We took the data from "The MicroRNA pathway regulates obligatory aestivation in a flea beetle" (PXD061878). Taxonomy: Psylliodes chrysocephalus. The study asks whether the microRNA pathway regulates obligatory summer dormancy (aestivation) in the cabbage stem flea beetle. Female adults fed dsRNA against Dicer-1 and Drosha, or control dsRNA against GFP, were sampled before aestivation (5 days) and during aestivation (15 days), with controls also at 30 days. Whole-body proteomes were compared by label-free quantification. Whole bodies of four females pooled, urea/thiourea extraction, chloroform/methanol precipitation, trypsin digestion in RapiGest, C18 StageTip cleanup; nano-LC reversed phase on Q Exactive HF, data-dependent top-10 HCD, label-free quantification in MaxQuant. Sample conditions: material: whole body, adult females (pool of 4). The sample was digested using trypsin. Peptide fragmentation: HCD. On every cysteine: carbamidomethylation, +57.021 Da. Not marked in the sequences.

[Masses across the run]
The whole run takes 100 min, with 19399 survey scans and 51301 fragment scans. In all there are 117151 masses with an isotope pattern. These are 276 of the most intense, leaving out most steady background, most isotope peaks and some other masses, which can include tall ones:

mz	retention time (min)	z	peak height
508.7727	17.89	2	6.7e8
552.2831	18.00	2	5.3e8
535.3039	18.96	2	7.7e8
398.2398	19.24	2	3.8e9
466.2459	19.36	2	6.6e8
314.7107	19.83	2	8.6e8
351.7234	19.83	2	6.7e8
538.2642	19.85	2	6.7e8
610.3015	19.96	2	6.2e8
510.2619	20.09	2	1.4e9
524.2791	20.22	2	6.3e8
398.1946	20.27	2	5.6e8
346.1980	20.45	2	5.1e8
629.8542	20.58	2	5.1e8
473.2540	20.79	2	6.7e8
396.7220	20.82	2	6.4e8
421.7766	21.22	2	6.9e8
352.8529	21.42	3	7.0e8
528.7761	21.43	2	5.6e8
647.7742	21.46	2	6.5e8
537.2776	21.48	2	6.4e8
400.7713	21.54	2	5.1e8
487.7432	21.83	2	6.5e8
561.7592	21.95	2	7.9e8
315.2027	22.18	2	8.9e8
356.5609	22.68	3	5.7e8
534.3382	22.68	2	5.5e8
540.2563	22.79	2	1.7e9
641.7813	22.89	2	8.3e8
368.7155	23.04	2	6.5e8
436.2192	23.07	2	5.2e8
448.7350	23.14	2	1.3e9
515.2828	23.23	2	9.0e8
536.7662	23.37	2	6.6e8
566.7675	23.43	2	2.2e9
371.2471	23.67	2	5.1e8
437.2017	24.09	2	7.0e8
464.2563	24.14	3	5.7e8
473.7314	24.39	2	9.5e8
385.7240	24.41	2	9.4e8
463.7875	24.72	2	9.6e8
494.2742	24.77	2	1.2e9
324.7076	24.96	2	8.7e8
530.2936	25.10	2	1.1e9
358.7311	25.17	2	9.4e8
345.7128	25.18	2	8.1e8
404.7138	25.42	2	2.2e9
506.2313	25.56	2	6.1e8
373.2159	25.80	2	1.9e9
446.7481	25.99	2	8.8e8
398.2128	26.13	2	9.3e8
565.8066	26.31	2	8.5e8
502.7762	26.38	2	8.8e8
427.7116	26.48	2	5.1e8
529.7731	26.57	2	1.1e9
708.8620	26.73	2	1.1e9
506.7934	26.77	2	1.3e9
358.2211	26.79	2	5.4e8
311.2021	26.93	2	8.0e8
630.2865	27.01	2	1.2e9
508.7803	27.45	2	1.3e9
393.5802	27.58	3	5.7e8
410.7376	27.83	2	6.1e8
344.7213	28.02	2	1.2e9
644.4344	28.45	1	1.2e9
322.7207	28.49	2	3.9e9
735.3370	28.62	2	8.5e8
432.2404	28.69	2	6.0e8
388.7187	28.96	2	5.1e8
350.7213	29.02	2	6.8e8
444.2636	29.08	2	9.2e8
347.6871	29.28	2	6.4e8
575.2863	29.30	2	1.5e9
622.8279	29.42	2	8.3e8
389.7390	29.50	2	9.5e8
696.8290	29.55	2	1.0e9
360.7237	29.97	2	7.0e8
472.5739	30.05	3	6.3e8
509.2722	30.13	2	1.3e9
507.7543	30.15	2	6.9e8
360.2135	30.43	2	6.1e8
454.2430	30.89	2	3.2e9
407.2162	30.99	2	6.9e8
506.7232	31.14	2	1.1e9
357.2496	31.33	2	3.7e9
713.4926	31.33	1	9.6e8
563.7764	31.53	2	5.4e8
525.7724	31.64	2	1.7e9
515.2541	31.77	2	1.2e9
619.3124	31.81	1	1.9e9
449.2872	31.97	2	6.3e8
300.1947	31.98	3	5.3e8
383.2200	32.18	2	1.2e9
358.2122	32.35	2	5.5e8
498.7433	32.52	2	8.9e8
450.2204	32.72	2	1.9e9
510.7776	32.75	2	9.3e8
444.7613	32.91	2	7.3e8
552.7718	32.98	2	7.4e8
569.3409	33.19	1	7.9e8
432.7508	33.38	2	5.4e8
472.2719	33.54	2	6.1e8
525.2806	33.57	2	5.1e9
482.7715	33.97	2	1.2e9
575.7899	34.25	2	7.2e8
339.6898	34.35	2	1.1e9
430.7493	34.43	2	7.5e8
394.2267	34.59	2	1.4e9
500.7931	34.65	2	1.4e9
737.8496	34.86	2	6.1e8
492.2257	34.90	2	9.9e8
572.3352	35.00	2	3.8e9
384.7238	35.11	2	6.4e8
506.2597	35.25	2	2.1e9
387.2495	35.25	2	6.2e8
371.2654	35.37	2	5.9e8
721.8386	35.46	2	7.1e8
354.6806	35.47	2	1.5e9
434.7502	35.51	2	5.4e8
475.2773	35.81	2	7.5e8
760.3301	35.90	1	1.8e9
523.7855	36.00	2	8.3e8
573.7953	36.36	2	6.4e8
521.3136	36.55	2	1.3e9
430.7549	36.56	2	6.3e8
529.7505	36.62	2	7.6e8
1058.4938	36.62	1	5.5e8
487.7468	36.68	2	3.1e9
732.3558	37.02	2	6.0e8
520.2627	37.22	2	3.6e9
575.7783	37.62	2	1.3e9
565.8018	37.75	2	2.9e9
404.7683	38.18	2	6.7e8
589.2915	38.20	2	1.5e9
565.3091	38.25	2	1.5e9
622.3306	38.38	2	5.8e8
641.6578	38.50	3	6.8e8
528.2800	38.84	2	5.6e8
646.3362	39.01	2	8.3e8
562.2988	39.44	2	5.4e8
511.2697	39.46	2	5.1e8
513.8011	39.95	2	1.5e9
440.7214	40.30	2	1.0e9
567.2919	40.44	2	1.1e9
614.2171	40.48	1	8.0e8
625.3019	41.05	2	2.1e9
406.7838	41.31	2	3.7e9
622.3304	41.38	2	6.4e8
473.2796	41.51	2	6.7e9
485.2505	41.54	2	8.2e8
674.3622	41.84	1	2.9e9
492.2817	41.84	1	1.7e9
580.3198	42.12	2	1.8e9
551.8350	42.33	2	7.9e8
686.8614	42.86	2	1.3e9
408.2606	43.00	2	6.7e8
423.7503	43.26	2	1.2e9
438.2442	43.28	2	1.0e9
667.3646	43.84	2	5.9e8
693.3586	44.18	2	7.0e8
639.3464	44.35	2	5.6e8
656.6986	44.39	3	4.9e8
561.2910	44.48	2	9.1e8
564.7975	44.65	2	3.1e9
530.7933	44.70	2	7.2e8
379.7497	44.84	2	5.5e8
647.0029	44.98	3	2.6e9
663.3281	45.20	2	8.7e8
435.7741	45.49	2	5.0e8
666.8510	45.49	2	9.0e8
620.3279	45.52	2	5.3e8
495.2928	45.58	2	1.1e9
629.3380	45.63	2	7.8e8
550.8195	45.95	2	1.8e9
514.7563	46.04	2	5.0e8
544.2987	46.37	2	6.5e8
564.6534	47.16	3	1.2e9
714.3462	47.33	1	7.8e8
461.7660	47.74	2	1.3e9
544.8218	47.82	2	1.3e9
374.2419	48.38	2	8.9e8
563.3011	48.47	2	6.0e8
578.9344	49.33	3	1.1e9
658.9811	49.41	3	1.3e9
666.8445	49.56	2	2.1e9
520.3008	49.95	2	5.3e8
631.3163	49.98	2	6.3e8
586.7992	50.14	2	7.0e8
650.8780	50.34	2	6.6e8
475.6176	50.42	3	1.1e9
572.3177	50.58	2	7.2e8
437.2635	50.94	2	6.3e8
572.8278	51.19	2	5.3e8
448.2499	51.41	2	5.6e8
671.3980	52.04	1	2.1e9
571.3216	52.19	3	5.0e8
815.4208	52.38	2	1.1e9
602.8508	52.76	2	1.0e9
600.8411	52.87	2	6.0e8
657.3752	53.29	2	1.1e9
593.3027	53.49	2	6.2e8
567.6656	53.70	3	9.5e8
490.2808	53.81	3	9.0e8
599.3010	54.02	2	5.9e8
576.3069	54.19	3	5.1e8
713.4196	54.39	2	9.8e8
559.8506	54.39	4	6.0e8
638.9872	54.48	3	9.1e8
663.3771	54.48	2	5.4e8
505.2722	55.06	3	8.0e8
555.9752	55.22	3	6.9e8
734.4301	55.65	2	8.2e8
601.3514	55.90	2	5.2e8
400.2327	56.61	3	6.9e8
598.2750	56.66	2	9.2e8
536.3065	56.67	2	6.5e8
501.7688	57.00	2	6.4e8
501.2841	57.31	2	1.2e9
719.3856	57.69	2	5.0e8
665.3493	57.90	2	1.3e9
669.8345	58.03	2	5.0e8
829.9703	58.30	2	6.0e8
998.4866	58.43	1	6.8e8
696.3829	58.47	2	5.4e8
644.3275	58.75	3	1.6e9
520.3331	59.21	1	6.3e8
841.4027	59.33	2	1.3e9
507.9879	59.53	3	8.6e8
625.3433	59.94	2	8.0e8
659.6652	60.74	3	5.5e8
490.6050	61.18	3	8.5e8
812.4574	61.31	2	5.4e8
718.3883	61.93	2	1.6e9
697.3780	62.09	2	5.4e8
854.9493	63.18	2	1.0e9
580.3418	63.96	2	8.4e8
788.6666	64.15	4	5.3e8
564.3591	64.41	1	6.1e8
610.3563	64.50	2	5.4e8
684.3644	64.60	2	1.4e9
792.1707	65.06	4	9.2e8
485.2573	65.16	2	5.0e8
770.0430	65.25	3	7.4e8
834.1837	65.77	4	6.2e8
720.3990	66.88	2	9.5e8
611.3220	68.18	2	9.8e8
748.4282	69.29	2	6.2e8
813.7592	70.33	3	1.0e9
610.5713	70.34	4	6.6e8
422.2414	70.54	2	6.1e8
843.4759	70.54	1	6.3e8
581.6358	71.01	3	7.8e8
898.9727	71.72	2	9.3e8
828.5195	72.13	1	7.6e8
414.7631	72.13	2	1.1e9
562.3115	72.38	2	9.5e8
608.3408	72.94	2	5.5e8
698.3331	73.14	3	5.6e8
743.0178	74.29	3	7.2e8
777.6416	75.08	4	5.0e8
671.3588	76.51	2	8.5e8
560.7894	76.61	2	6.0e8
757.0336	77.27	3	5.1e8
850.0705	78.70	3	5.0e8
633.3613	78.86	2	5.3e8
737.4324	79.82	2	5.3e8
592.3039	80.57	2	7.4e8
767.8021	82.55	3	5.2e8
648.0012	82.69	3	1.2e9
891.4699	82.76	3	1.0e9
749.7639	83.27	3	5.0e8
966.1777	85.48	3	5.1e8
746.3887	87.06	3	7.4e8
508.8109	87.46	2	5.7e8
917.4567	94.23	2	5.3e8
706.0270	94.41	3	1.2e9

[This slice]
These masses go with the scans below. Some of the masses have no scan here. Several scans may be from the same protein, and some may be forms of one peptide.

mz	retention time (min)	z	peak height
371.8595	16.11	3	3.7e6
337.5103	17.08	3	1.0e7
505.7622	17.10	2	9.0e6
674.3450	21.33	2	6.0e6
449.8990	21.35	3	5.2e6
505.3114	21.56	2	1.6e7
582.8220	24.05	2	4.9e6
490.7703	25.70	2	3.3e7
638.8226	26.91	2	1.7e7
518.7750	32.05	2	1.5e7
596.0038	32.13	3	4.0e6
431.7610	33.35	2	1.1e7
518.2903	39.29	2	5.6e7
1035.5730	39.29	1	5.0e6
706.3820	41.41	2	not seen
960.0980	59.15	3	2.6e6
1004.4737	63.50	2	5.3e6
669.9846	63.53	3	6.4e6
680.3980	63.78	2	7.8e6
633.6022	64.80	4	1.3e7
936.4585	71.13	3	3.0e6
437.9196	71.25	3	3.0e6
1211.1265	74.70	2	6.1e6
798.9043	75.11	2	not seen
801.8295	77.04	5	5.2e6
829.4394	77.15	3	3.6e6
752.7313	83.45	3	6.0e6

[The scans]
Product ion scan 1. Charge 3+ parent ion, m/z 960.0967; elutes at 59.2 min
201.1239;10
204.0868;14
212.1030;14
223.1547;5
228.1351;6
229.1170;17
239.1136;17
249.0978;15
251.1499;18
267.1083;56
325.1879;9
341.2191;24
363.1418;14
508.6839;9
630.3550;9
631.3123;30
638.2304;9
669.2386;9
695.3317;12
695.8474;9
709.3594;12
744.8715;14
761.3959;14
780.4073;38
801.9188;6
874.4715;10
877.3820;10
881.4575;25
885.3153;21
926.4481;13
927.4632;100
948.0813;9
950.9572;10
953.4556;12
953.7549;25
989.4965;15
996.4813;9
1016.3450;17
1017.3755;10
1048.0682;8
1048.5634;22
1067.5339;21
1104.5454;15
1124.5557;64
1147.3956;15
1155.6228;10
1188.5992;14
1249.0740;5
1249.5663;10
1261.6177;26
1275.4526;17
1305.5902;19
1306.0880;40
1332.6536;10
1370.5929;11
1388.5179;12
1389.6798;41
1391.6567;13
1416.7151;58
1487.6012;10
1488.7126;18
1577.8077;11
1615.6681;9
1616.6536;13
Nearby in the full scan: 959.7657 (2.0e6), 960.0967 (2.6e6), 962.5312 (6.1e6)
Proposed sequence: HENCQTDMMQLVGAHGWTPTMYIR at M+2 - 99%
Ion assignments:
internal-VGA: 228.1351
a2: 239.1136
b2-H2O: 249.0978
b2: 267.1083
internal-QLV: 341.2191
b3-H2O: 363.1418
b8++: 508.6839
y10++: 631.3123
b10++: 638.2304
b5: 669.2386
y12++: 695.3317
y13++: 744.8715
y6: 780.4073
y7: 881.4575
b7: 885.3153
p-NH3+++: 953.7549
y17++: 996.4813
b8: 1016.3450
y8: 1067.5339
y9: 1124.5557
b9: 1147.3956
y10: 1261.6177
b10: 1275.4526
y22++: 1305.5902
y22++ isotope: 1306.0880
y11: 1332.6536
b11: 1388.5179
y12: 1389.6798
b12: 1487.6012
b14: 1615.6681

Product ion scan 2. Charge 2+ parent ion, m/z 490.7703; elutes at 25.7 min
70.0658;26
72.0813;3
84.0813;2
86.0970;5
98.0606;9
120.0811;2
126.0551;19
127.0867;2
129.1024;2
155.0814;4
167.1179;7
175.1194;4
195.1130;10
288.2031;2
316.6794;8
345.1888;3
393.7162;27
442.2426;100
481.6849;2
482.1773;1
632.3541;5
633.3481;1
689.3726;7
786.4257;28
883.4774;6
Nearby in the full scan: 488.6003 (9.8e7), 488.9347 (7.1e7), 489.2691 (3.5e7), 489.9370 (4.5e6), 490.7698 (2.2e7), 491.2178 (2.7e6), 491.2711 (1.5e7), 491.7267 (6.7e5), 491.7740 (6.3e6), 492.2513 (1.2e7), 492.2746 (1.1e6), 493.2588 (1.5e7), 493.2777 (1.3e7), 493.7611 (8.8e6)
Proposed sequence: PPPGPGFGVR - 99%
Ion assignments:
imm(P): 70.0658
imm(V): 72.0813
imm(F): 120.0811
internal-PG-CO: 127.0867
internal-PG: 155.0814
a2: 167.1179
y1: 175.1194
b2: 195.1130
y6++: 316.6794
y7++: 345.1888
y8++: 393.7162
y9++: 442.2426
y6: 632.3541
y7: 689.3726
y8: 786.4257
y9: 883.4774

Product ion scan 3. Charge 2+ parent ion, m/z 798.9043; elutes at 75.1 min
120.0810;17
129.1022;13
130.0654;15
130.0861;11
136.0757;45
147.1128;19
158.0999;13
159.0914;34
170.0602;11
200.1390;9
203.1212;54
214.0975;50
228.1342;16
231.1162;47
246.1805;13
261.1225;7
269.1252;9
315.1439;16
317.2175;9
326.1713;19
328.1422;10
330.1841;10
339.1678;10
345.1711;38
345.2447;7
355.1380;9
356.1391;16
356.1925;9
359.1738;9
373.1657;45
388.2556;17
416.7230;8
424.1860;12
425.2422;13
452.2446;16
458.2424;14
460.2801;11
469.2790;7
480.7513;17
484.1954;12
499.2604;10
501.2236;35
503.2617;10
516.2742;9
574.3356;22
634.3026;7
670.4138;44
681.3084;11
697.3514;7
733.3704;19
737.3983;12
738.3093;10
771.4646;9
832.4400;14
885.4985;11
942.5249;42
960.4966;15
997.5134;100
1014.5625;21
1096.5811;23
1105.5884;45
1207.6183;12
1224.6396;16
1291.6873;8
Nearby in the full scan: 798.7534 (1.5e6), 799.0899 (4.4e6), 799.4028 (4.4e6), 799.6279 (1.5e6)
Proposed sequence: WWQVPYYWAGIK - 99%
Ion assignments:
y1-H2O: 129.1022
y1-NH3: 130.0861
imm(Y): 136.0757
y1: 147.1128
imm(W): 159.0914
internal-WAG: 315.1439
y3: 317.2175
a2: 345.1711
b2: 373.1657
y4: 388.2556
internal-PYY: 424.1860
b3-NH3: 484.1954
y8++: 499.2604
b3: 501.2236
y5: 574.3356
b5: 697.3514
y6: 737.3983
y8: 997.5134
y9: 1096.5811
y10-NH3: 1207.6183
y10: 1224.6396

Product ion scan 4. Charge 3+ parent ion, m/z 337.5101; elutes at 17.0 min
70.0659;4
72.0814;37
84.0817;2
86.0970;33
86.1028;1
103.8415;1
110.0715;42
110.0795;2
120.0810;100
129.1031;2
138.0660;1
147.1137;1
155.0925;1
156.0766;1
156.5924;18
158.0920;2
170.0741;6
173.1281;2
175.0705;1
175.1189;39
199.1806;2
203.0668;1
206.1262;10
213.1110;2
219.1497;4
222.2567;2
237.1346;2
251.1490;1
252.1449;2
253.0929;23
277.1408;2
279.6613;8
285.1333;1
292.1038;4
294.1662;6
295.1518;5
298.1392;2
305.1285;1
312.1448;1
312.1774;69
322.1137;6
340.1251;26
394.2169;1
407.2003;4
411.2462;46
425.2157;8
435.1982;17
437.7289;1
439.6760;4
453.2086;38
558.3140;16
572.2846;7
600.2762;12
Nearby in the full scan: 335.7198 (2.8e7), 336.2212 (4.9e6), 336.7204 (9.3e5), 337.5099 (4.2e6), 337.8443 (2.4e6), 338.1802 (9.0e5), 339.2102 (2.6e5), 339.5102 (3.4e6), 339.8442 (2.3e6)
Proposed sequence: HDSLFVHR - 99%
Ion assignments:
imm(V): 72.0814
imm(L/I): 86.0970
imm(H): 110.0715
imm(F): 120.0810
y2++: 156.5924
y1-NH3: 158.0920
internal-DS-CO: 175.0705
y1: 175.1189
internal-DS: 203.0668
y3++: 206.1262
internal-VH: 237.1346
b2: 253.0929
y4++: 279.6613
y2-H2O: 294.1662
y2-NH3: 295.1518
y2: 312.1774
b3-H2O: 322.1137
b3: 340.1251
y3-NH3: 394.2169
y3: 411.2462
a4: 425.2157
b4-H2O: 435.1982
b4: 453.2086
y4: 558.3140
a5: 572.2846
b5: 600.2762

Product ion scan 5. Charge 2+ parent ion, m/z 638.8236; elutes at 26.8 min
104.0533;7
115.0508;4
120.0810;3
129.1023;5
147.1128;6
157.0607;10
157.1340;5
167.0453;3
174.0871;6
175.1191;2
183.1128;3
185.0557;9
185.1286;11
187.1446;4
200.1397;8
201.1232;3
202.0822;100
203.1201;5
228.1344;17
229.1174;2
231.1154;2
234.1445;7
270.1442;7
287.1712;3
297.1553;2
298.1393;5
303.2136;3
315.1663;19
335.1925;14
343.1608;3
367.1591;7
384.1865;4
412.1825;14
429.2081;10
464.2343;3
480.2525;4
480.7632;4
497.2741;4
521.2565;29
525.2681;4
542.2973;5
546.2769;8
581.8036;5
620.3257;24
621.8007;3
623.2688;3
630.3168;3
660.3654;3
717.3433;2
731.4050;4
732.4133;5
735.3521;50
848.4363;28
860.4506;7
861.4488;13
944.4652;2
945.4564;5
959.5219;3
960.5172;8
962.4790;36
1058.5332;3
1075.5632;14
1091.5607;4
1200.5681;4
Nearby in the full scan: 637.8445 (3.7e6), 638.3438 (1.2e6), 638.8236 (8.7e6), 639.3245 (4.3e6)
Proposed sequence: SNLNIDVGETSK - 99%
Ion assignments:
y1-H2O: 129.1023
y1: 147.1128
a2: 174.0871
b2-NH3: 185.0557
internal-NL-CO: 200.1397
internal-ID-CO: 201.1232
b2: 202.0822
internal-NL: 228.1344
internal-ID: 229.1174
y2: 234.1445
a3: 287.1712
b3-H2O: 297.1553
b3-NH3: 298.1393
b3: 315.1663
y3: 335.1925
internal-NID: 343.1608
b4-NH3: 412.1825
b4: 429.2081
y4: 464.2343
y5: 521.2565
b5-NH3: 525.2681
b5: 542.2973
y6: 620.3257
y7-H2O: 717.3433
y7: 735.3521
y8: 848.4363
y9-H2O: 944.4652
y9-NH3: 945.4564
y9: 962.4790
y10-NH3: 1058.5332
y10: 1075.5632

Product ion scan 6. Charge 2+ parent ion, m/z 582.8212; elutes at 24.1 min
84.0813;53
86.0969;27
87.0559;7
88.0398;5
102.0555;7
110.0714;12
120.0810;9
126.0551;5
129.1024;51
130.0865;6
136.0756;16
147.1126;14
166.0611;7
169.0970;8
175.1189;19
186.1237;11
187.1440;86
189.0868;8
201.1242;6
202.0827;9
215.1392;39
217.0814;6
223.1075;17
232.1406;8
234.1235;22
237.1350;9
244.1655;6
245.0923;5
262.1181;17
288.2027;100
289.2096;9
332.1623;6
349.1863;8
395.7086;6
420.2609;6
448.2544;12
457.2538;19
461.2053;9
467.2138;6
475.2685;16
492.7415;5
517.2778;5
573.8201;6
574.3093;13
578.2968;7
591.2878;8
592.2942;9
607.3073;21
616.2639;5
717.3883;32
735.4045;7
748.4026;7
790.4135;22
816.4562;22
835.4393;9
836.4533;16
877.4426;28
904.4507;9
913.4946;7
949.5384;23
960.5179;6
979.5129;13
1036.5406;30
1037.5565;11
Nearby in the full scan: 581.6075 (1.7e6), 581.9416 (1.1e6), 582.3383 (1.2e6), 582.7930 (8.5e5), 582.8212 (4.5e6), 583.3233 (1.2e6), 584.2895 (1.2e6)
Proposed sequence: KGYVSINDIR - 99%
Ion assignments:
imm(K-NH3): 84.0813
imm(L/I): 86.0969
imm(N): 87.0559
imm(D): 88.0398
imm(Y): 136.0756
b2-NH3: 169.0970
y1: 175.1189
b2: 186.1237
y2: 288.2027
b3-NH3: 332.1623
b3: 349.1863
a4: 420.2609
b4: 448.2544
y4: 517.2778
p-H2O++: 573.8201
p-NH3++: 574.3093
y6: 717.3883
y7: 816.4562
b8: 877.4426
y8: 979.5129
y9: 1036.5406

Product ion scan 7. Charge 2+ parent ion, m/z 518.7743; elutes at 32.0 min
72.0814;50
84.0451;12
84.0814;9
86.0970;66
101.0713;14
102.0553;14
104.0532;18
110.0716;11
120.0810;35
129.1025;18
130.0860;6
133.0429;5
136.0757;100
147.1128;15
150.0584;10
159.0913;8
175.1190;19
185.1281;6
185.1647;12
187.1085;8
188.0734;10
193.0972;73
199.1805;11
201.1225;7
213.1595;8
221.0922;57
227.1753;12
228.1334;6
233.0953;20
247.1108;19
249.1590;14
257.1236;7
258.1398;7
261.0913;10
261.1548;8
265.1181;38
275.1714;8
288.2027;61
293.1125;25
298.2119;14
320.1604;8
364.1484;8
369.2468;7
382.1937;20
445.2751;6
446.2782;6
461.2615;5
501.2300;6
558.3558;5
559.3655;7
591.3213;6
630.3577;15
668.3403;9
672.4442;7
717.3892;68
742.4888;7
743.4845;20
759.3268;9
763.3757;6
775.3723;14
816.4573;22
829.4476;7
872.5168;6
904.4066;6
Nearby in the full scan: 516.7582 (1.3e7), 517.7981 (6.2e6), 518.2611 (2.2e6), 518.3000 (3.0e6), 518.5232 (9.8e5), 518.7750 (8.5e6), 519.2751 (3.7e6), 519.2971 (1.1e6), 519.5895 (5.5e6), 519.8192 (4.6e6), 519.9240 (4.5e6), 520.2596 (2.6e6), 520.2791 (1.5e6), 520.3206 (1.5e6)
Compared with scan 6, the neutral mass is about 128.09 Da lighter. Recurring here: scan 6's y1, y2, y6 and y7. Moved by the same mass: that scan's b3 to 221.0922 (b2 here), b4 to 320.1604 (b3 here).
Proposed sequence: GYVSINDIR - 98%
Ion assignments:
imm(V): 72.0814
imm(L/I): 86.0970
imm(Y): 136.0757
y1: 175.1190
internal-VS: 187.1085
a2: 193.0972
internal-SI: 201.1225
b2: 221.0922
internal-IN: 228.1334
y2: 288.2027
b3: 320.1604
y5: 630.3577
y6: 717.3892
y7: 816.4573

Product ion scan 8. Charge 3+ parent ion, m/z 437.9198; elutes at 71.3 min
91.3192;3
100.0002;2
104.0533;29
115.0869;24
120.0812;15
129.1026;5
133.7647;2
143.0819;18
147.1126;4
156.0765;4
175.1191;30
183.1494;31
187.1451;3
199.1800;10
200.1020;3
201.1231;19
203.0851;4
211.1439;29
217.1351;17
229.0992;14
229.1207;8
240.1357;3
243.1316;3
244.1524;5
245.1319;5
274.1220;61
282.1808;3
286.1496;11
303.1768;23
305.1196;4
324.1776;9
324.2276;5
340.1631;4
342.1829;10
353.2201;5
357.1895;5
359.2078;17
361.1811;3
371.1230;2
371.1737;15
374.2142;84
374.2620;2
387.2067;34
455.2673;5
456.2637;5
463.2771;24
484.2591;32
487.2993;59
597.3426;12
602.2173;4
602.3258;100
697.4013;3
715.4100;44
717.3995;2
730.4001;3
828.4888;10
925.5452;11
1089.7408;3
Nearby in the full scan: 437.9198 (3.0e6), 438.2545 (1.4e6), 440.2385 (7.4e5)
Proposed sequence: AAMIPLLDLAQR - 99%
Ion assignments:
imm(M): 104.0533
a2: 115.0869
b2: 143.0819
y1: 175.1191
internal-IP-CO: 183.1494
internal-AQ: 200.1020
internal-AM: 203.0851
internal-IP: 211.1439
internal-MI-CO: 217.1351
y4++: 244.1524
internal-MI: 245.1319
b3: 274.1220
y2-NH3: 286.1496
y2: 303.1768
internal-IPL: 324.2276
internal-MIP: 342.1829
y3-NH3: 357.1895
y3: 374.2142
b4: 387.2067
internal-MIPL: 455.2673
a5: 456.2637
y8++: 463.2771
b5: 484.2591
y4: 487.2993
b6: 597.3426
y5: 602.3258
y6-H2O: 697.4013
y6: 715.4100
y7: 828.4888
y8: 925.5452

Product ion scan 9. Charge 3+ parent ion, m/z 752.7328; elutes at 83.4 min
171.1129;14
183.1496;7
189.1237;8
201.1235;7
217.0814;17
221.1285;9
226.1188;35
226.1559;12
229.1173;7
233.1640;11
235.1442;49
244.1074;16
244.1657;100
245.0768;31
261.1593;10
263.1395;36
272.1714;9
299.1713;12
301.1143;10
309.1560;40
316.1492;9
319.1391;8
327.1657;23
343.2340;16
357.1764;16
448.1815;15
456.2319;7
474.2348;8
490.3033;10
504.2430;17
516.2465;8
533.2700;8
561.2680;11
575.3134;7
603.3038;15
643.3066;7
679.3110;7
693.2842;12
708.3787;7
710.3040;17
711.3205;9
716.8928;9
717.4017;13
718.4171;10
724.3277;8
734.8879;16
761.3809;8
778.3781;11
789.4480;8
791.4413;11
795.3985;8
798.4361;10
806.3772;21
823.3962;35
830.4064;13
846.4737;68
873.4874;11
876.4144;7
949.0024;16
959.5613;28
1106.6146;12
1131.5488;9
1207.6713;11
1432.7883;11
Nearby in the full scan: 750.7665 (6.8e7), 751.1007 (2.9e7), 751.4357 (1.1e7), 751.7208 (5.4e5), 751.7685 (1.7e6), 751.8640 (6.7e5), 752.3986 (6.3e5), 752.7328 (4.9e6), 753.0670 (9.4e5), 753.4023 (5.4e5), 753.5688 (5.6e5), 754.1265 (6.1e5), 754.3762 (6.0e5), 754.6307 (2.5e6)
Proposed sequence: VYFGNEIPQTFLGADLFVPK at M+1 - 99%
Ion assignments:
internal-LG: 171.1129
internal-DL-CO: 201.1235
internal-PQ: 226.1188
y2-H2O: 226.1559
internal-DL: 229.1173
internal-FL-CO: 233.1640
a2: 235.1442
y2: 244.1657
internal-FL: 261.1593
b2: 263.1395
internal-GNE: 301.1143
internal-PQT-H2O: 309.1560
internal-FGN: 319.1391
internal-PQT: 327.1657
y3: 343.2340
internal-NEI: 357.1764
internal-FGNE: 448.1815
internal-PQTF: 474.2348
y4: 490.3033
b6-NH3: 693.2842
y13-NH3++: 708.3787
b6: 710.3040
y13++: 716.8928
y6: 718.4171
y7: 789.4480
a7: 795.3985
b7-NH3: 806.3772
b7: 823.3962
y8: 846.4737
y9: 959.5613
y10: 1106.6146
b10-H2O: 1131.5488
y11: 1207.6713
y13: 1432.7883

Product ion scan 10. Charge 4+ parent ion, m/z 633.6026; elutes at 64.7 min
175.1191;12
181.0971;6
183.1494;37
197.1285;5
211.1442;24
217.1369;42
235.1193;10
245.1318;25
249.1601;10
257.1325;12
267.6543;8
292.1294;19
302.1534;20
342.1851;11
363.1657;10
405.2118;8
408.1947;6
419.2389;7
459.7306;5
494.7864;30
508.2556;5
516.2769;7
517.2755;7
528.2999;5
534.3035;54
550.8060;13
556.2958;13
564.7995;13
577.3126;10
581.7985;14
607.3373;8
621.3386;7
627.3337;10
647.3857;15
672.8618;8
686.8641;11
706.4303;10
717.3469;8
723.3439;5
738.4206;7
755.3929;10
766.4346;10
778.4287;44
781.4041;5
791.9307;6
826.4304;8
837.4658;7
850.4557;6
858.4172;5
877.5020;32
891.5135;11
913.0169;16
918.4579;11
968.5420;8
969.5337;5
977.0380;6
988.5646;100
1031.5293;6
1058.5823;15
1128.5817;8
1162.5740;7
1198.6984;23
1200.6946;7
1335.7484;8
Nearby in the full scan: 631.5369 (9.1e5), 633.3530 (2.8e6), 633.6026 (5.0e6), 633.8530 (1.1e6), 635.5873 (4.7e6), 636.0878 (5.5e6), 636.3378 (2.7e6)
Proposed sequence: AVMLYQAPHLAHPLPIMLPVYR at M+1 - 99%
Ion assignments:
y1: 175.1191
internal-PL-CO: 183.1494
internal-PV: 197.1285
internal-PL: 211.1442
internal-ML-CO: 217.1369
internal-PH: 235.1193
internal-ML: 245.1318
y4++: 267.6543
internal-YQ: 292.1294
b3: 302.1534
internal-PIM: 342.1851
internal-YQA: 363.1657
internal-LYQ: 405.2118
internal-MLY: 408.1947
y3-H2O: 419.2389
y8++: 494.7864
y4-NH3: 517.2755
y4: 534.3035
internal-PHLAH: 556.2958
y5: 647.3857
y6: 778.4287
y15++: 877.5020
y7: 891.5135
y16++: 913.0169
y17-NH3++: 968.5420
y17++: 977.0380
y8: 988.5646
y18++: 1058.5823
y10: 1198.6984
y11: 1335.7484

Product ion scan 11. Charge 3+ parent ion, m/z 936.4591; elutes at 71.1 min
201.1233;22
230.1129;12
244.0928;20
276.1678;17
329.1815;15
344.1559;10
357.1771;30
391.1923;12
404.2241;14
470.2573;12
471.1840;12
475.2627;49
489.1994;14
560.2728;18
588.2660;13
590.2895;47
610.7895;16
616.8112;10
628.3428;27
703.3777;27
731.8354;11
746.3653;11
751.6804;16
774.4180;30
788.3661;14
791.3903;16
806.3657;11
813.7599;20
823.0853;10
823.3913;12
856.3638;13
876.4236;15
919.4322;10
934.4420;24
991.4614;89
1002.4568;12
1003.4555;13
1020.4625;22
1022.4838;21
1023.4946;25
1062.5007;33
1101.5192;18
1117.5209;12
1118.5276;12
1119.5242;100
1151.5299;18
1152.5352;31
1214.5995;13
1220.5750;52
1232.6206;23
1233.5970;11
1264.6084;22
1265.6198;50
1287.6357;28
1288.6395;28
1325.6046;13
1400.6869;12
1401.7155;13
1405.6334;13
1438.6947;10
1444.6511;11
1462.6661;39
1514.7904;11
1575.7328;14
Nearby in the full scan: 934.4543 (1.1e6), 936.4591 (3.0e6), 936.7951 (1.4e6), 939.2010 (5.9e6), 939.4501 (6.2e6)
Proposed sequence: SLQTDNFDVVIIGGGATGAGCALDAQTR - 99%
Ion assignments:
b2: 201.1233
internal-QT: 230.1129
y2: 276.1678
b3: 329.1815
y3: 404.2241
y4: 475.2627
y11++: 560.2728
y5: 590.2895
y12++: 610.7895
y6: 703.3777
y16++: 731.8354
y7: 774.4180
b7: 806.3657
y8: 934.4420
y9: 991.4614
b9-H2O: 1002.4568
b9-H2O isotope: 1003.4555
b9: 1020.4625
y10: 1062.5007
b10-H2O: 1101.5192
b10: 1119.5242
b11-H2O: 1214.5995
y12: 1220.5750
b11: 1232.6206
y15: 1405.6334
y16-H2O: 1444.6511
y16: 1462.6661
y17: 1575.7328

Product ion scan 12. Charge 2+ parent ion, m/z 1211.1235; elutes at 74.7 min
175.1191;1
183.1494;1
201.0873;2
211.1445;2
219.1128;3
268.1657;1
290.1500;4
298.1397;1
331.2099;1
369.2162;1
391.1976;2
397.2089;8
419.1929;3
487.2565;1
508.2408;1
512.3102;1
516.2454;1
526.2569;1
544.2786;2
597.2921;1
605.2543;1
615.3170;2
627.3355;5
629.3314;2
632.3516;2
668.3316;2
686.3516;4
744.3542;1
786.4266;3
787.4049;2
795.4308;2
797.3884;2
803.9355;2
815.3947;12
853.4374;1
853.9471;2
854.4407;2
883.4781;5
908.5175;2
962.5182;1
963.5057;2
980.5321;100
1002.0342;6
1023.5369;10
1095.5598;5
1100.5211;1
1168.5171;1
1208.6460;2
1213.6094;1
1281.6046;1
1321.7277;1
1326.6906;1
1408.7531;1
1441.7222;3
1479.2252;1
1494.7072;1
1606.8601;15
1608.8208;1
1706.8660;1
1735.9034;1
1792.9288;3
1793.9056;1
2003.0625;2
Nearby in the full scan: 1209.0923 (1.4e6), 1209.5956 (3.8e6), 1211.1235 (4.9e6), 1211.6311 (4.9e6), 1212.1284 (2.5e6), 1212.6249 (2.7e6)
Compared with scan 2, this peptide measures about 1440.71 Da heavier. The peaks in common include that scan's y1, y6, y8 and y9.
Proposed sequence: FAAEPLGEPTSLIDPPPGPGFGVR - 99%
Ion assignments:
y1: 175.1191
internal-PL-CO: 183.1494
internal-AE: 201.0873
internal-PL: 211.1445
b2: 219.1128
internal-PLG: 268.1657
b3: 290.1500
internal-AEP: 298.1397
y3: 331.2099
a4: 391.1976
internal-EPLG: 397.2089
b4: 419.1929
internal-PTSLI: 512.3102
b5: 516.2454
internal-PTSLID: 627.3355
b6: 629.3314
y6: 632.3516
b7: 686.3516
y8: 786.4266
a8: 787.4049
b8-H2O: 797.3884
y16++: 803.9355
b8: 815.3947
y9: 883.4781
y10-NH3: 963.5057
y10: 980.5321
y20++: 1002.0342
y11: 1095.5598
b11: 1100.5211
y12: 1208.6460
b12: 1213.6094
y13: 1321.7277
b13: 1326.6906
y14: 1408.7531
b14: 1441.7222
y16: 1606.8601
y17: 1735.9034
y18: 1792.9288
y20: 2003.0625

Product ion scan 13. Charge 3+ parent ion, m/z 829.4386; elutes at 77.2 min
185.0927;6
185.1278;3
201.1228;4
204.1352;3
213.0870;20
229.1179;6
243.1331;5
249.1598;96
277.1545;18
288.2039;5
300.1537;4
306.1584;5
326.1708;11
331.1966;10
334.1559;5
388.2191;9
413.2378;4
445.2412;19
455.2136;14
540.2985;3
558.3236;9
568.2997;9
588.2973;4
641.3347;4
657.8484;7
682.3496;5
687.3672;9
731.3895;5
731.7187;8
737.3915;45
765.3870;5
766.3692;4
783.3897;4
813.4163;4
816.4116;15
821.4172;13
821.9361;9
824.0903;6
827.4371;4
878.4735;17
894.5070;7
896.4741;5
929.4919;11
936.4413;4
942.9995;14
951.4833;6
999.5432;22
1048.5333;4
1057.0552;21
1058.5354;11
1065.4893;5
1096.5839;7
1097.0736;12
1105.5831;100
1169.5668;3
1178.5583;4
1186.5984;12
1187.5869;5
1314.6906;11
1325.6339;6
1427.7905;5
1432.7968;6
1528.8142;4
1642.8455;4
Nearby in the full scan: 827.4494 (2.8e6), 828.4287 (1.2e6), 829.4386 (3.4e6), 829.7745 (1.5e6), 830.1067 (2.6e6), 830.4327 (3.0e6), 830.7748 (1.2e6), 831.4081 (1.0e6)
Proposed sequence: YIPDLELNTLKQELEELGGPSK - 99%
Ion assignments:
internal-PS: 185.0927
internal-DL-CO: 201.1228
internal-PD: 213.0870
internal-DL: 229.1179
internal-LE: 243.1331
a2: 249.1598
b2: 277.1545
internal-ELG: 300.1537
internal-IPD: 326.1708
y3: 331.1966
y4: 388.2191
y5: 445.2412
internal-PDLE: 455.2136
y6: 558.3236
internal-PDLEL: 568.2997
y12++: 657.8484
y7: 687.3672
y20+++: 737.3915
y15-NH3++: 813.4163
y8: 816.4116
y15++: 821.9361
b14-NH3++: 827.4371
y16++: 878.4735
y9: 929.4919
y17++: 942.9995
y18++: 999.5432
y19-NH3++: 1048.5333
y19++: 1057.0552
y10: 1058.5354
y20-H2O++: 1096.5839
y20-NH3++: 1097.0736
y20++: 1105.5831
y11-NH3: 1169.5668
y11: 1186.5984
y12: 1314.6906
y13: 1427.7905
y14: 1528.8142

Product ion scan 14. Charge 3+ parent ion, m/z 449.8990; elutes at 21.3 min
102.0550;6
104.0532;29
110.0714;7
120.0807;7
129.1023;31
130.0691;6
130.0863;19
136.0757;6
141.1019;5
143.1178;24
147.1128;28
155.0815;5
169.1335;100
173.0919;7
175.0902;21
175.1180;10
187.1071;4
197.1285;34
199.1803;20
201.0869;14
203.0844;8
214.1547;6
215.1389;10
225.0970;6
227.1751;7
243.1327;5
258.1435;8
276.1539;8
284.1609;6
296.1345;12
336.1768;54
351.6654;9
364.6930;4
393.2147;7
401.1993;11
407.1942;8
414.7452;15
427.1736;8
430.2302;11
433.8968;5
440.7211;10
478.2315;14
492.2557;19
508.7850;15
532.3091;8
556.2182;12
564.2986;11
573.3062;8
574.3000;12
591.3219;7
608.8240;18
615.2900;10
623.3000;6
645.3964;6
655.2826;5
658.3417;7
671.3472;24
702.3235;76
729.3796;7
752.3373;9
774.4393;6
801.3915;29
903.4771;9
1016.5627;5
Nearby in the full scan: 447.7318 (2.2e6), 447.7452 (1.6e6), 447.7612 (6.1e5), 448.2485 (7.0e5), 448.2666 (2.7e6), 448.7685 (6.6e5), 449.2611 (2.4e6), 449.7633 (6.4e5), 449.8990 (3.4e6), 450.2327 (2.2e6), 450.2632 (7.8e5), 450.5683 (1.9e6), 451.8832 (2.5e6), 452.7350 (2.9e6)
Proposed sequence: MAELEEIKQEK - 99%
Ion assignments:
imm(E): 102.0550
imm(M): 104.0532
y1-H2O: 129.1023
y2-NH3++: 130.0691
y1-NH3: 130.0863
y1: 147.1128
a2: 175.0902
b2: 203.0844
y2-H2O: 258.1435
y2: 276.1539
y8++: 508.7850
y4: 532.3091
y9-H2O++: 564.2986
y9++: 573.3062
y10++: 608.8240
y5: 645.3964
y6: 774.4393
y7: 903.4771
y8: 1016.5627

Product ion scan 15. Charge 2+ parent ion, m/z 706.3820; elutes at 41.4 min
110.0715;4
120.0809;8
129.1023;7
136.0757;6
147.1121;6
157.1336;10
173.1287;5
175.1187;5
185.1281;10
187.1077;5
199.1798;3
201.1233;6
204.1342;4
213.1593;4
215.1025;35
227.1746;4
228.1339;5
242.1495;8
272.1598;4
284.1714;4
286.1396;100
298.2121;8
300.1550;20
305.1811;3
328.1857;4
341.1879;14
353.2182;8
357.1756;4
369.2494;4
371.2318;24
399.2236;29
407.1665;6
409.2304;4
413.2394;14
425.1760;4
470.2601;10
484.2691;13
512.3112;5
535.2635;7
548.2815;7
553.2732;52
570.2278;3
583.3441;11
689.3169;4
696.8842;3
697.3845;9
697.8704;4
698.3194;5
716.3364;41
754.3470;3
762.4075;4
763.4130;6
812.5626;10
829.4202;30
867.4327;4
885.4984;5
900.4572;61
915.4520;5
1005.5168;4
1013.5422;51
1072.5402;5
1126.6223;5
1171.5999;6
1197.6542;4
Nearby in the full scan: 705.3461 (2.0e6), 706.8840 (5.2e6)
Proposed sequence: VDAILAIYPDGHK - 99%
Ion assignments:
imm(H): 110.0715
y1-H2O: 129.1023
imm(Y): 136.0757
y1: 147.1121
internal-AI-CO: 157.1336
internal-AI: 185.1281
a2: 187.1077
internal-IL-CO: 199.1798
b2: 215.1025
internal-IL: 227.1746
y2: 284.1714
b3: 286.1396
internal-AIL: 298.2121
internal-DAI: 300.1550
internal-AILA: 369.2494
a4: 371.2318
b4: 399.2236
internal-PDGH: 407.1665
internal-DAIL: 413.2394
b5: 512.3112
y5-H2O: 535.2635
y5: 553.2732
b6: 583.3441
p-NH3++: 697.8704
y6-H2O: 698.3194
y6: 716.3364
y7: 829.4202
y8: 900.4572
y9: 1013.5422
y10: 1126.6223
y11: 1197.6542

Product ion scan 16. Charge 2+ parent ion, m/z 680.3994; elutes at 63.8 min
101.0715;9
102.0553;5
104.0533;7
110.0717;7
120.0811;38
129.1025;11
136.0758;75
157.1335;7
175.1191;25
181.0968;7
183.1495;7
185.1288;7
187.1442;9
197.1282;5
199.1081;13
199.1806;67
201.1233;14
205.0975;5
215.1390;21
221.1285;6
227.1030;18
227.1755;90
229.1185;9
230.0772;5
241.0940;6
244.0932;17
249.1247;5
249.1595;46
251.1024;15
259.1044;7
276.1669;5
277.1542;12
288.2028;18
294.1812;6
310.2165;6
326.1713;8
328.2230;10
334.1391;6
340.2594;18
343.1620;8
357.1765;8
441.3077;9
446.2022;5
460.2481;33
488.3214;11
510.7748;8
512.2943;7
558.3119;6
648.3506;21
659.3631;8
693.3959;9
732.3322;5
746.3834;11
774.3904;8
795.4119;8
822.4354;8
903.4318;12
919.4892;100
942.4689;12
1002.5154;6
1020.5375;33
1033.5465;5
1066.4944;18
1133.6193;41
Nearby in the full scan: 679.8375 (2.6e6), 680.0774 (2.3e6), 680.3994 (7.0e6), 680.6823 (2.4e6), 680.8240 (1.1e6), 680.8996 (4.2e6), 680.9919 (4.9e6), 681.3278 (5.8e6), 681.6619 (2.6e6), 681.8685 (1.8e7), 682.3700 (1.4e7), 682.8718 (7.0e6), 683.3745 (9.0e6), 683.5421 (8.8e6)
Proposed sequence: ILLTPEYIELR - 99%
Ion assignments:
imm(E): 102.0553
imm(Y): 136.0758
y1: 175.1191
internal-TP-H2O: 181.0968
internal-LT-CO: 187.1442
internal-LT-H2O: 197.1282
internal-TP: 199.1081
a2: 199.1806
internal-LT: 215.1390
internal-PE: 227.1030
b2: 227.1755
internal-YI-CO: 249.1595
internal-YI: 277.1542
y2: 288.2028
internal-LLT: 328.2230
b3: 340.2594
b4: 441.3077
y7++: 460.2481
y8++: 510.7748
y9-H2O++: 558.3119
y5: 693.3959
y6: 822.4354
y7: 919.4892
y8: 1020.5375
y9: 1133.6193

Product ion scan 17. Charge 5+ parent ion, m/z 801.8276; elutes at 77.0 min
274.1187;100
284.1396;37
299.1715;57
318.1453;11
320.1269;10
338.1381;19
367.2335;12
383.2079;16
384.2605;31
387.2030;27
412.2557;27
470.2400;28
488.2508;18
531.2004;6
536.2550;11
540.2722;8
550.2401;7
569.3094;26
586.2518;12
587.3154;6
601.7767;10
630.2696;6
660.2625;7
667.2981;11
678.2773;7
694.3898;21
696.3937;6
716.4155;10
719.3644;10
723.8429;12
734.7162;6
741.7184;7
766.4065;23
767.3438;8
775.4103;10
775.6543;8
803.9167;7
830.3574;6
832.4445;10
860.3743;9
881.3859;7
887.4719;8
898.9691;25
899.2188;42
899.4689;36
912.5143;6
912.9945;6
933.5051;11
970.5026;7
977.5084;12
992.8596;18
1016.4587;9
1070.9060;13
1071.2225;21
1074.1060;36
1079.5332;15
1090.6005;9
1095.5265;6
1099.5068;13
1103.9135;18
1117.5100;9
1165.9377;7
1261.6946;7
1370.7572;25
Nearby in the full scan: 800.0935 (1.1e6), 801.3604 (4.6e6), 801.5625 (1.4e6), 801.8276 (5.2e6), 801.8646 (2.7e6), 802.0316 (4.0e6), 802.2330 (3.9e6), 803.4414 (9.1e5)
Proposed sequence: GGALLPWVSFPGYHMMIPLLTSHKPVQITLQTDEVK at M+1 - 90%
Ion assignments:
b4: 299.1715
internal-PGY: 318.1453
internal-PWV: 383.2079
a5: 384.2605
b5: 412.2557
internal-PWVS: 470.2400
y19+++: 716.4155
y6: 719.3644
y7: 832.4445
y16++: 912.5143
y8: 933.5051
y26+++: 992.8596
y28+++: 1070.9060
y19++: 1074.1060
y29+++: 1103.9135
y30+++: 1165.9377
y22++: 1261.6946
y12: 1370.7572

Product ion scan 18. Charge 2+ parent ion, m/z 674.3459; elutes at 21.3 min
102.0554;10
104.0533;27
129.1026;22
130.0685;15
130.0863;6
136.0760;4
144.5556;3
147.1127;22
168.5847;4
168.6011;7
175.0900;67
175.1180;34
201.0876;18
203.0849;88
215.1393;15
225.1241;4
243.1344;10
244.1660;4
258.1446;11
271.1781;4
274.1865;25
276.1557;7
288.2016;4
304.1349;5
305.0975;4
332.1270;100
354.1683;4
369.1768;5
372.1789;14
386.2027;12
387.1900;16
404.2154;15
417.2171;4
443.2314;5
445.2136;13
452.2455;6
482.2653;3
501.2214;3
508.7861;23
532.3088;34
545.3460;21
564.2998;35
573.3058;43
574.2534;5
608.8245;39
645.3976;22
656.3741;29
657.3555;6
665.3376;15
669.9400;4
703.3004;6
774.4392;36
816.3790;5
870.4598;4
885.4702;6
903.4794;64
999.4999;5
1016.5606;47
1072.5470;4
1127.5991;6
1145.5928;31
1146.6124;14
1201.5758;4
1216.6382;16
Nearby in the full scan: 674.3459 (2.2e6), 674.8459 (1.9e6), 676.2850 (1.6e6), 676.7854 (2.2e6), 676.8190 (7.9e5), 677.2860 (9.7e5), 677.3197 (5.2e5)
Same neutral mass as scan 14, in a different charge state and at about the same time. Shared peaks include that scan's y4, y5, y6, y7, y8, y8++, y9++ and y10++.
Proposed sequence: MAELEEIKQEK - 99%
Ion assignments:
imm(E): 102.0554
imm(M): 104.0533
y1-H2O: 129.1026
y1-NH3: 130.0863
y1: 147.1127
a2: 175.0900
internal-AE: 201.0876
b2: 203.0849
internal-EL-CO: 215.1393
internal-EL-H2O: 225.1241
internal-EL: 243.1344
y2-H2O: 258.1446
y2: 276.1557
a3: 304.1349
b3: 332.1270
internal-ELE-H2O: 354.1683
internal-ELE: 372.1789
y3-H2O: 386.2027
y3-NH3: 387.1900
y3: 404.2154
a4: 417.2171
y7-H2O++: 443.2314
b4: 445.2136
y7++: 452.2455
internal-ELEE: 501.2214
y8++: 508.7861
y4: 532.3088
y9-H2O++: 564.2998
y9++: 573.3058
b5: 574.2534
y10++: 608.8245
y5: 645.3976
p-H2O++: 665.3376
b6: 703.3004
y6: 774.4392
b7: 816.3790
y7-H2O: 885.4702
y7: 903.4794
y8: 1016.5606
b9: 1072.5470
y9-H2O: 1127.5991
y9: 1145.5928
b10: 1201.5758
y10: 1216.6382

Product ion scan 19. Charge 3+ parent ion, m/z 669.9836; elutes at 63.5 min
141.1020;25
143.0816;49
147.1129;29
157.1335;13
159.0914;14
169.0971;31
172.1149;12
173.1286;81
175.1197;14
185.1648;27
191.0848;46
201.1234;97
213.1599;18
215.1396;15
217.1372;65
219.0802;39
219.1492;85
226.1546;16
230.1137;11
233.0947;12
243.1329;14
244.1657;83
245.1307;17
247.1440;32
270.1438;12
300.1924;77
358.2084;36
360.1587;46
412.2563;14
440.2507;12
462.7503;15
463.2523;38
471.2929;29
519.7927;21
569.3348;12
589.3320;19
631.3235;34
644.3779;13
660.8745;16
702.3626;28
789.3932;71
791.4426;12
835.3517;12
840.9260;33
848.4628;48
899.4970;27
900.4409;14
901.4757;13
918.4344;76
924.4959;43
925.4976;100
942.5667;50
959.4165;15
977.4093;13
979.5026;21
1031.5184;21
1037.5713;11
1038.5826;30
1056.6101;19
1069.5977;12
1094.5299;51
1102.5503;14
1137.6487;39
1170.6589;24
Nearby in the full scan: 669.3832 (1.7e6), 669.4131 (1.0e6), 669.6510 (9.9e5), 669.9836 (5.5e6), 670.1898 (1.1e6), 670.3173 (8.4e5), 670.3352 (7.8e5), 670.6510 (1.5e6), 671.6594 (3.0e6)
Proposed sequence: SMASETIDAAIESACLNPK - 99%
Ion assignments:
y1: 147.1129
a2: 191.0848
b2: 219.0802
y2-H2O: 226.1546
y2: 244.1657
y3: 358.2084
y4: 471.2929
y5: 631.3235
y6: 702.3626
y7: 789.3932
b8: 835.3517
y8: 918.4344
b10-H2O: 959.4165
y9: 1031.5184
y10: 1102.5503

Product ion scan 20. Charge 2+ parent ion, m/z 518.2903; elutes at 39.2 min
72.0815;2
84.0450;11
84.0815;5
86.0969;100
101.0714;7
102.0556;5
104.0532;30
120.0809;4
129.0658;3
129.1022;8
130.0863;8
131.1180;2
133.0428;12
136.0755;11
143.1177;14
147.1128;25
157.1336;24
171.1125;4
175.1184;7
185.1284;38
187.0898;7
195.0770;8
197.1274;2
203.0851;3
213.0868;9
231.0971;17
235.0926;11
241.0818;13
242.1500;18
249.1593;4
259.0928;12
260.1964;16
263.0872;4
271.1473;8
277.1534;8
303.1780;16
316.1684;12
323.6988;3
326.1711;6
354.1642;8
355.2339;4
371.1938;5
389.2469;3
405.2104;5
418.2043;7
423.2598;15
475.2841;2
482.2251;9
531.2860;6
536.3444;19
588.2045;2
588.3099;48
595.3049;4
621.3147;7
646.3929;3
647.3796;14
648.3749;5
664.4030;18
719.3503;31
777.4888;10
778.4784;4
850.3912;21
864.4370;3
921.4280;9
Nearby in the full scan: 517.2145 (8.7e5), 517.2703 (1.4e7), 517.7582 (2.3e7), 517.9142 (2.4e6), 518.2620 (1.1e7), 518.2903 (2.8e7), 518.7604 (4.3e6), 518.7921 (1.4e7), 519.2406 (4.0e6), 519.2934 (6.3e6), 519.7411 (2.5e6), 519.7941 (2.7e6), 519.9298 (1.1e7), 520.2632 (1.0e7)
Proposed sequence: EEIQLYIK - 98%
Ion assignments:
imm(E-H2O): 84.0450
imm(K-NH3): 84.0815
imm(L/I): 86.0969
imm(Q): 101.0714
a1: 102.0556
y1-H2O: 129.1022
y1-NH3: 130.0863
imm(Y): 136.0755
y1: 147.1128
a2: 231.0971
b2-H2O: 241.0818
internal-IQ: 242.1500
internal-LY-CO: 249.1593
b2: 259.0928
y2: 260.1964
internal-LY: 277.1534
b3-H2O: 354.1642
internal-IQL: 355.2339
internal-EIQ: 371.1938
y6++: 389.2469
internal-QLY: 405.2104
y3: 423.2598
b4-H2O: 482.2251
y4: 536.3444
b5-H2O: 595.3049
y5-NH3: 647.3796
y5: 664.4030
y6: 777.4888

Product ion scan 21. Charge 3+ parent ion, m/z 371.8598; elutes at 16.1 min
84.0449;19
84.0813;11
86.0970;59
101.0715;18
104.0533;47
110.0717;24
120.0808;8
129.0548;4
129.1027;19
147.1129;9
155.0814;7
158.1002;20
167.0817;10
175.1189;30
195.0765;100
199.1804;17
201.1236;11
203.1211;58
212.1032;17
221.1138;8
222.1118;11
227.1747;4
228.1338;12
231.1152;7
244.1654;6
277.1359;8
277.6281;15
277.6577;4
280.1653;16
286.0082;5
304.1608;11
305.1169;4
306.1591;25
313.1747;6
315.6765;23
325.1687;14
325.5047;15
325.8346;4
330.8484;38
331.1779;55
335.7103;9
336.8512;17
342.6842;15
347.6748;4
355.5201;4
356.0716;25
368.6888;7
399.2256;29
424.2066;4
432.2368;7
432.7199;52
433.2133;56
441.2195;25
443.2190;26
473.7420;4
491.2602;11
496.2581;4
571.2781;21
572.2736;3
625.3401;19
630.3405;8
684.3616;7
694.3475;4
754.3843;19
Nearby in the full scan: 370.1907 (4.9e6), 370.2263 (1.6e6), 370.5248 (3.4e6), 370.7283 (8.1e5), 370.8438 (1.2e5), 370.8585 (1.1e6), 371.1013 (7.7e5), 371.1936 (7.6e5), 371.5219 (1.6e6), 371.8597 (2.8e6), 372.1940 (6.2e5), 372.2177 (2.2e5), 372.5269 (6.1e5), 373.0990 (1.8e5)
Proposed sequence: MVQEALHER at M+1 - 90%
Ion assignments:
imm(E-H2O): 84.0449
imm(L/I): 86.0970
imm(Q): 101.0715
imm(M): 104.0533
imm(H): 110.0717
y1: 175.1189
a2: 203.1211
y3++: 221.1138
internal-VQ: 228.1338
b2: 231.1152
y4++: 277.6577
y2: 304.1608
y5++: 313.1747
a3: 331.1779
y6-H2O++: 368.6888
y7-H2O++: 432.7199
y7-NH3++: 433.2133
y3: 441.2195
y8++: 491.2602
y5: 625.3401
y6: 754.3843

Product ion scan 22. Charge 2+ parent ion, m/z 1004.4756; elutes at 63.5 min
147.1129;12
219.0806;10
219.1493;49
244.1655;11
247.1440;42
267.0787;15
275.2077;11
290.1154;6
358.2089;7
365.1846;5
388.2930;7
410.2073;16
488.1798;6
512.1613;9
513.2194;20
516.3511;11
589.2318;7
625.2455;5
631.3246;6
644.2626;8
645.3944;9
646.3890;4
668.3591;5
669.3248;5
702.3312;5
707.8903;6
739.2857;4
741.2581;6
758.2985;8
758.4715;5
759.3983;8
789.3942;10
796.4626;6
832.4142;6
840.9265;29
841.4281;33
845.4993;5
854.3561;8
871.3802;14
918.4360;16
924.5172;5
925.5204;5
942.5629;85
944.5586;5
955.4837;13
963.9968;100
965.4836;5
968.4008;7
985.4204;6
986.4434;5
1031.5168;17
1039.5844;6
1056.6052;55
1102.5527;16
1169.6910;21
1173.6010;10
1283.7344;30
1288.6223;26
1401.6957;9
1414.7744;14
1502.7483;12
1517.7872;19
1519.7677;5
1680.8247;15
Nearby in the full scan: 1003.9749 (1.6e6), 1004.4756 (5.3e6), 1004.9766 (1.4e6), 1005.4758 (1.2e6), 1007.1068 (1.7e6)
The same neutral mass as scan 19, in a different charge state and at about the same time. The peaks in common include scan 19's y1, y2, y3, y5, y7, y8, y9 and y10.
Proposed sequence: SMASETIDAAIESACLNPK - 99%
Ion assignments:
y1: 147.1129
b2: 219.0806
y2: 244.1655
b3: 290.1154
y3: 358.2089
b5-H2O: 488.1798
b6-H2O: 589.2318
y5: 631.3246
y7: 789.3942
y8: 918.4360
y9: 1031.5168
y10: 1102.5527
y11: 1173.6010
y12: 1288.6223
y13: 1401.6957
y14: 1502.7483

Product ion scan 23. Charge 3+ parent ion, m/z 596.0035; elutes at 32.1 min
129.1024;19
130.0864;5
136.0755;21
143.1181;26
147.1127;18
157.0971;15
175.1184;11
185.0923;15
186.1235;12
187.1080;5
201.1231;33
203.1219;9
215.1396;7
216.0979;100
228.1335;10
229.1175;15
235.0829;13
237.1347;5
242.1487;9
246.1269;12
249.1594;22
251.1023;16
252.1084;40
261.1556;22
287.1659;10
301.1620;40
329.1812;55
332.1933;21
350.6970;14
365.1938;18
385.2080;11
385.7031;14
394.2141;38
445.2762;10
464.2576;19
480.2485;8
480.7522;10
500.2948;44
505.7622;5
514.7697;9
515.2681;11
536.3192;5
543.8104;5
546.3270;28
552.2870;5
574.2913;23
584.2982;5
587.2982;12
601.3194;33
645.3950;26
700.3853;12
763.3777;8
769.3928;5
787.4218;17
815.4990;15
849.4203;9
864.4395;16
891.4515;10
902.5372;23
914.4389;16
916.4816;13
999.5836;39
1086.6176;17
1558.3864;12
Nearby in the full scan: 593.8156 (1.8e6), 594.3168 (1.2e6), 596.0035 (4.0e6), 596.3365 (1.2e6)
Proposed sequence: NHIVHVSPSGLVTIAGGK - 99%
Ion assignments:
y1-H2O: 129.1024
y1-NH3: 130.0864
y1: 147.1127
internal-SP-CO: 157.0971
internal-SP: 185.0923
y2-H2O: 186.1235
y2-NH3: 187.1080
internal-VT: 201.1231
internal-TI: 215.1396
b2-NH3: 235.0829
internal-VH: 237.1347
internal-IAG: 242.1487
b2: 252.1084
y3: 261.1556
b5++: 301.1620
y4: 332.1933
b6++: 350.6970
b3: 365.1938
b7-H2O++: 385.2080
b7-NH3++: 385.7031
b7++: 394.2141
y5: 445.2762
b4: 464.2576
y11++: 500.2948
b10-H2O++: 505.7622
b10++: 514.7697
b10++ isotope: 515.2681
y12++: 543.8104
y6: 546.3270
b5-NH3: 584.2982
b5: 601.3194
y7: 645.3950
b6: 700.3853
b7: 787.4218
y9: 815.4990
y10: 902.5372
y11: 999.5836
y12: 1086.6176

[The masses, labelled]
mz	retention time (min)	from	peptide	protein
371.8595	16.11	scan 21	MVQEALHER at M+1	Glycerol-3-phosphate dehydrogenase (A0A9P0CNW8)
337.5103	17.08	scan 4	HDSLFVHR	NADH dehydrogenase [ubiquinone] flavoprotein 2, mitochondrial (A0A9P0CSK2)
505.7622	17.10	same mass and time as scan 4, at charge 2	HDSLFVHR	NADH dehydrogenase [ubiquinone] flavoprotein 2, mitochondrial (A0A9P0CSK2)
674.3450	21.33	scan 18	MAELEEIKQEK	Glycerol-3-phosphate dehydrogenase (A0A9P0CNW8)
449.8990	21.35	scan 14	MAELEEIKQEK	Glycerol-3-phosphate dehydrogenase (A0A9P0CNW8)
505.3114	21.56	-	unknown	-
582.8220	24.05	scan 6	KGYVSINDIR	Glycerol-3-phosphate dehydrogenase (A0A9P0CNW8)
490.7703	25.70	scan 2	PPPGPGFGVR	NADH dehydrogenase [ubiquinone] flavoprotein 2, mitochondrial (A0A9P0CSK2)
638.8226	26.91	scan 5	SNLNIDVGETSK	NADH dehydrogenase [ubiquinone] flavoprotein 2, mitochondrial (A0A9P0CSK2)
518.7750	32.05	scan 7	GYVSINDIR	Glycerol-3-phosphate dehydrogenase (A0A9P0CNW8)
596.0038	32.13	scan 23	NHIVHVSPSGLVTIAGGK	Glycerol-3-phosphate dehydrogenase (A0A9P0CNW8)
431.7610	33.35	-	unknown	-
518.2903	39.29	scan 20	EEIQLYIK	Glycerol-3-phosphate dehydrogenase (A0A9P0CNW8)
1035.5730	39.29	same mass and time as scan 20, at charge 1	EEIQLYIK	Glycerol-3-phosphate dehydrogenase (A0A9P0CNW8)
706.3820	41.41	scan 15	VDAILAIYPDGHK	NADH dehydrogenase [ubiquinone] flavoprotein 2, mitochondrial (A0A9P0CSK2)
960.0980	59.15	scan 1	HENCQTDMMQLVGAHGWTPTMYIR at M+2	Glycerol-3-phosphate dehydrogenase (A0A9P0CNW8)
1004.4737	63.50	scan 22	SMASETIDAAIESACLNPK	Glycerol-3-phosphate dehydrogenase (A0A9P0CNW8)
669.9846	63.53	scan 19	SMASETIDAAIESACLNPK	Glycerol-3-phosphate dehydrogenase (A0A9P0CNW8)
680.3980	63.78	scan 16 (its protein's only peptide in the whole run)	ILLTPEYIELR	Band 7 domain-containing protein (A0A9P0GDT8) (rests on one peptide)
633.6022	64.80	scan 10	AVMLYQAPHLAHPLPIMLPVYR at M+1	Glycerol-3-phosphate dehydrogenase (A0A9P0CNW8)
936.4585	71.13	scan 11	SLQTDNFDVVIIGGGATGAGCALDAQTR	Glycerol-3-phosphate dehydrogenase (A0A9P0CNW8)
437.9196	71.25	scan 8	AAMIPLLDLAQR	NADH dehydrogenase [ubiquinone] flavoprotein 2, mitochondrial (A0A9P0CSK2)
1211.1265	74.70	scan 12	FAAEPLGEPTSLIDPPPGPGFGVR	NADH dehydrogenase [ubiquinone] flavoprotein 2, mitochondrial (A0A9P0CSK2)
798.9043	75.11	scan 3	WWQVPYYWAGIK	Glycerol-3-phosphate dehydrogenase (A0A9P0CNW8)
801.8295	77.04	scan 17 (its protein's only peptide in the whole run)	GGALLPWVSFPGYHMMIPLLTSHKPVQITLQTDEVK at M+1	Band 7 domain-containing protein (A0A9P0GDT8) (rests on one peptide)
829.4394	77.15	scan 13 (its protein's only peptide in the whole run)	YIPDLELNTLKQELEELGGPSK	Small ribosomal subunit protein uS10 domain-containing protein (A0A9P0G5E6) (rests on one peptide)
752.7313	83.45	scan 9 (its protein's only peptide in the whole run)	VYFGNEIPQTFLGADLFVPK at M+1	Band 7 domain-containing protein (A0A9P0GDT8) (rests on one peptide)

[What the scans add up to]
- Scans 1, 3, 6, 7, 10, 11, 14, 18, 19, 20, 21, 22 and 23: 11 peptides of Glycerol-3-phosphate dehydrogenase (PSYICH_LOCUS5953, A0A9P0CNW8). These scans cover residues 61-88, 133-175, 414-431, 437-479, 619-626, 636-645 and 701-711 of its 727 residues.
- Scans 2, 4, 5, 8, 12 and 15: 6 peptides of NADH dehydrogenase [ubiquinone] flavoprotein 2, mitochondrial (PSYICH_LOCUS7637, A0A9P0CSK2). These scans cover residues 29-36, 57-69, 71-82, 148-159 and 217-240 of its 243 residues.
- Scans 9, 16 and 17: 3 peptides of Band 7 domain-containing protein (PSYICH_LOCUS6710, A0A9P0GDT8). These scans cover residues 42-77, 279-289 and 300-319 of its 328 residues.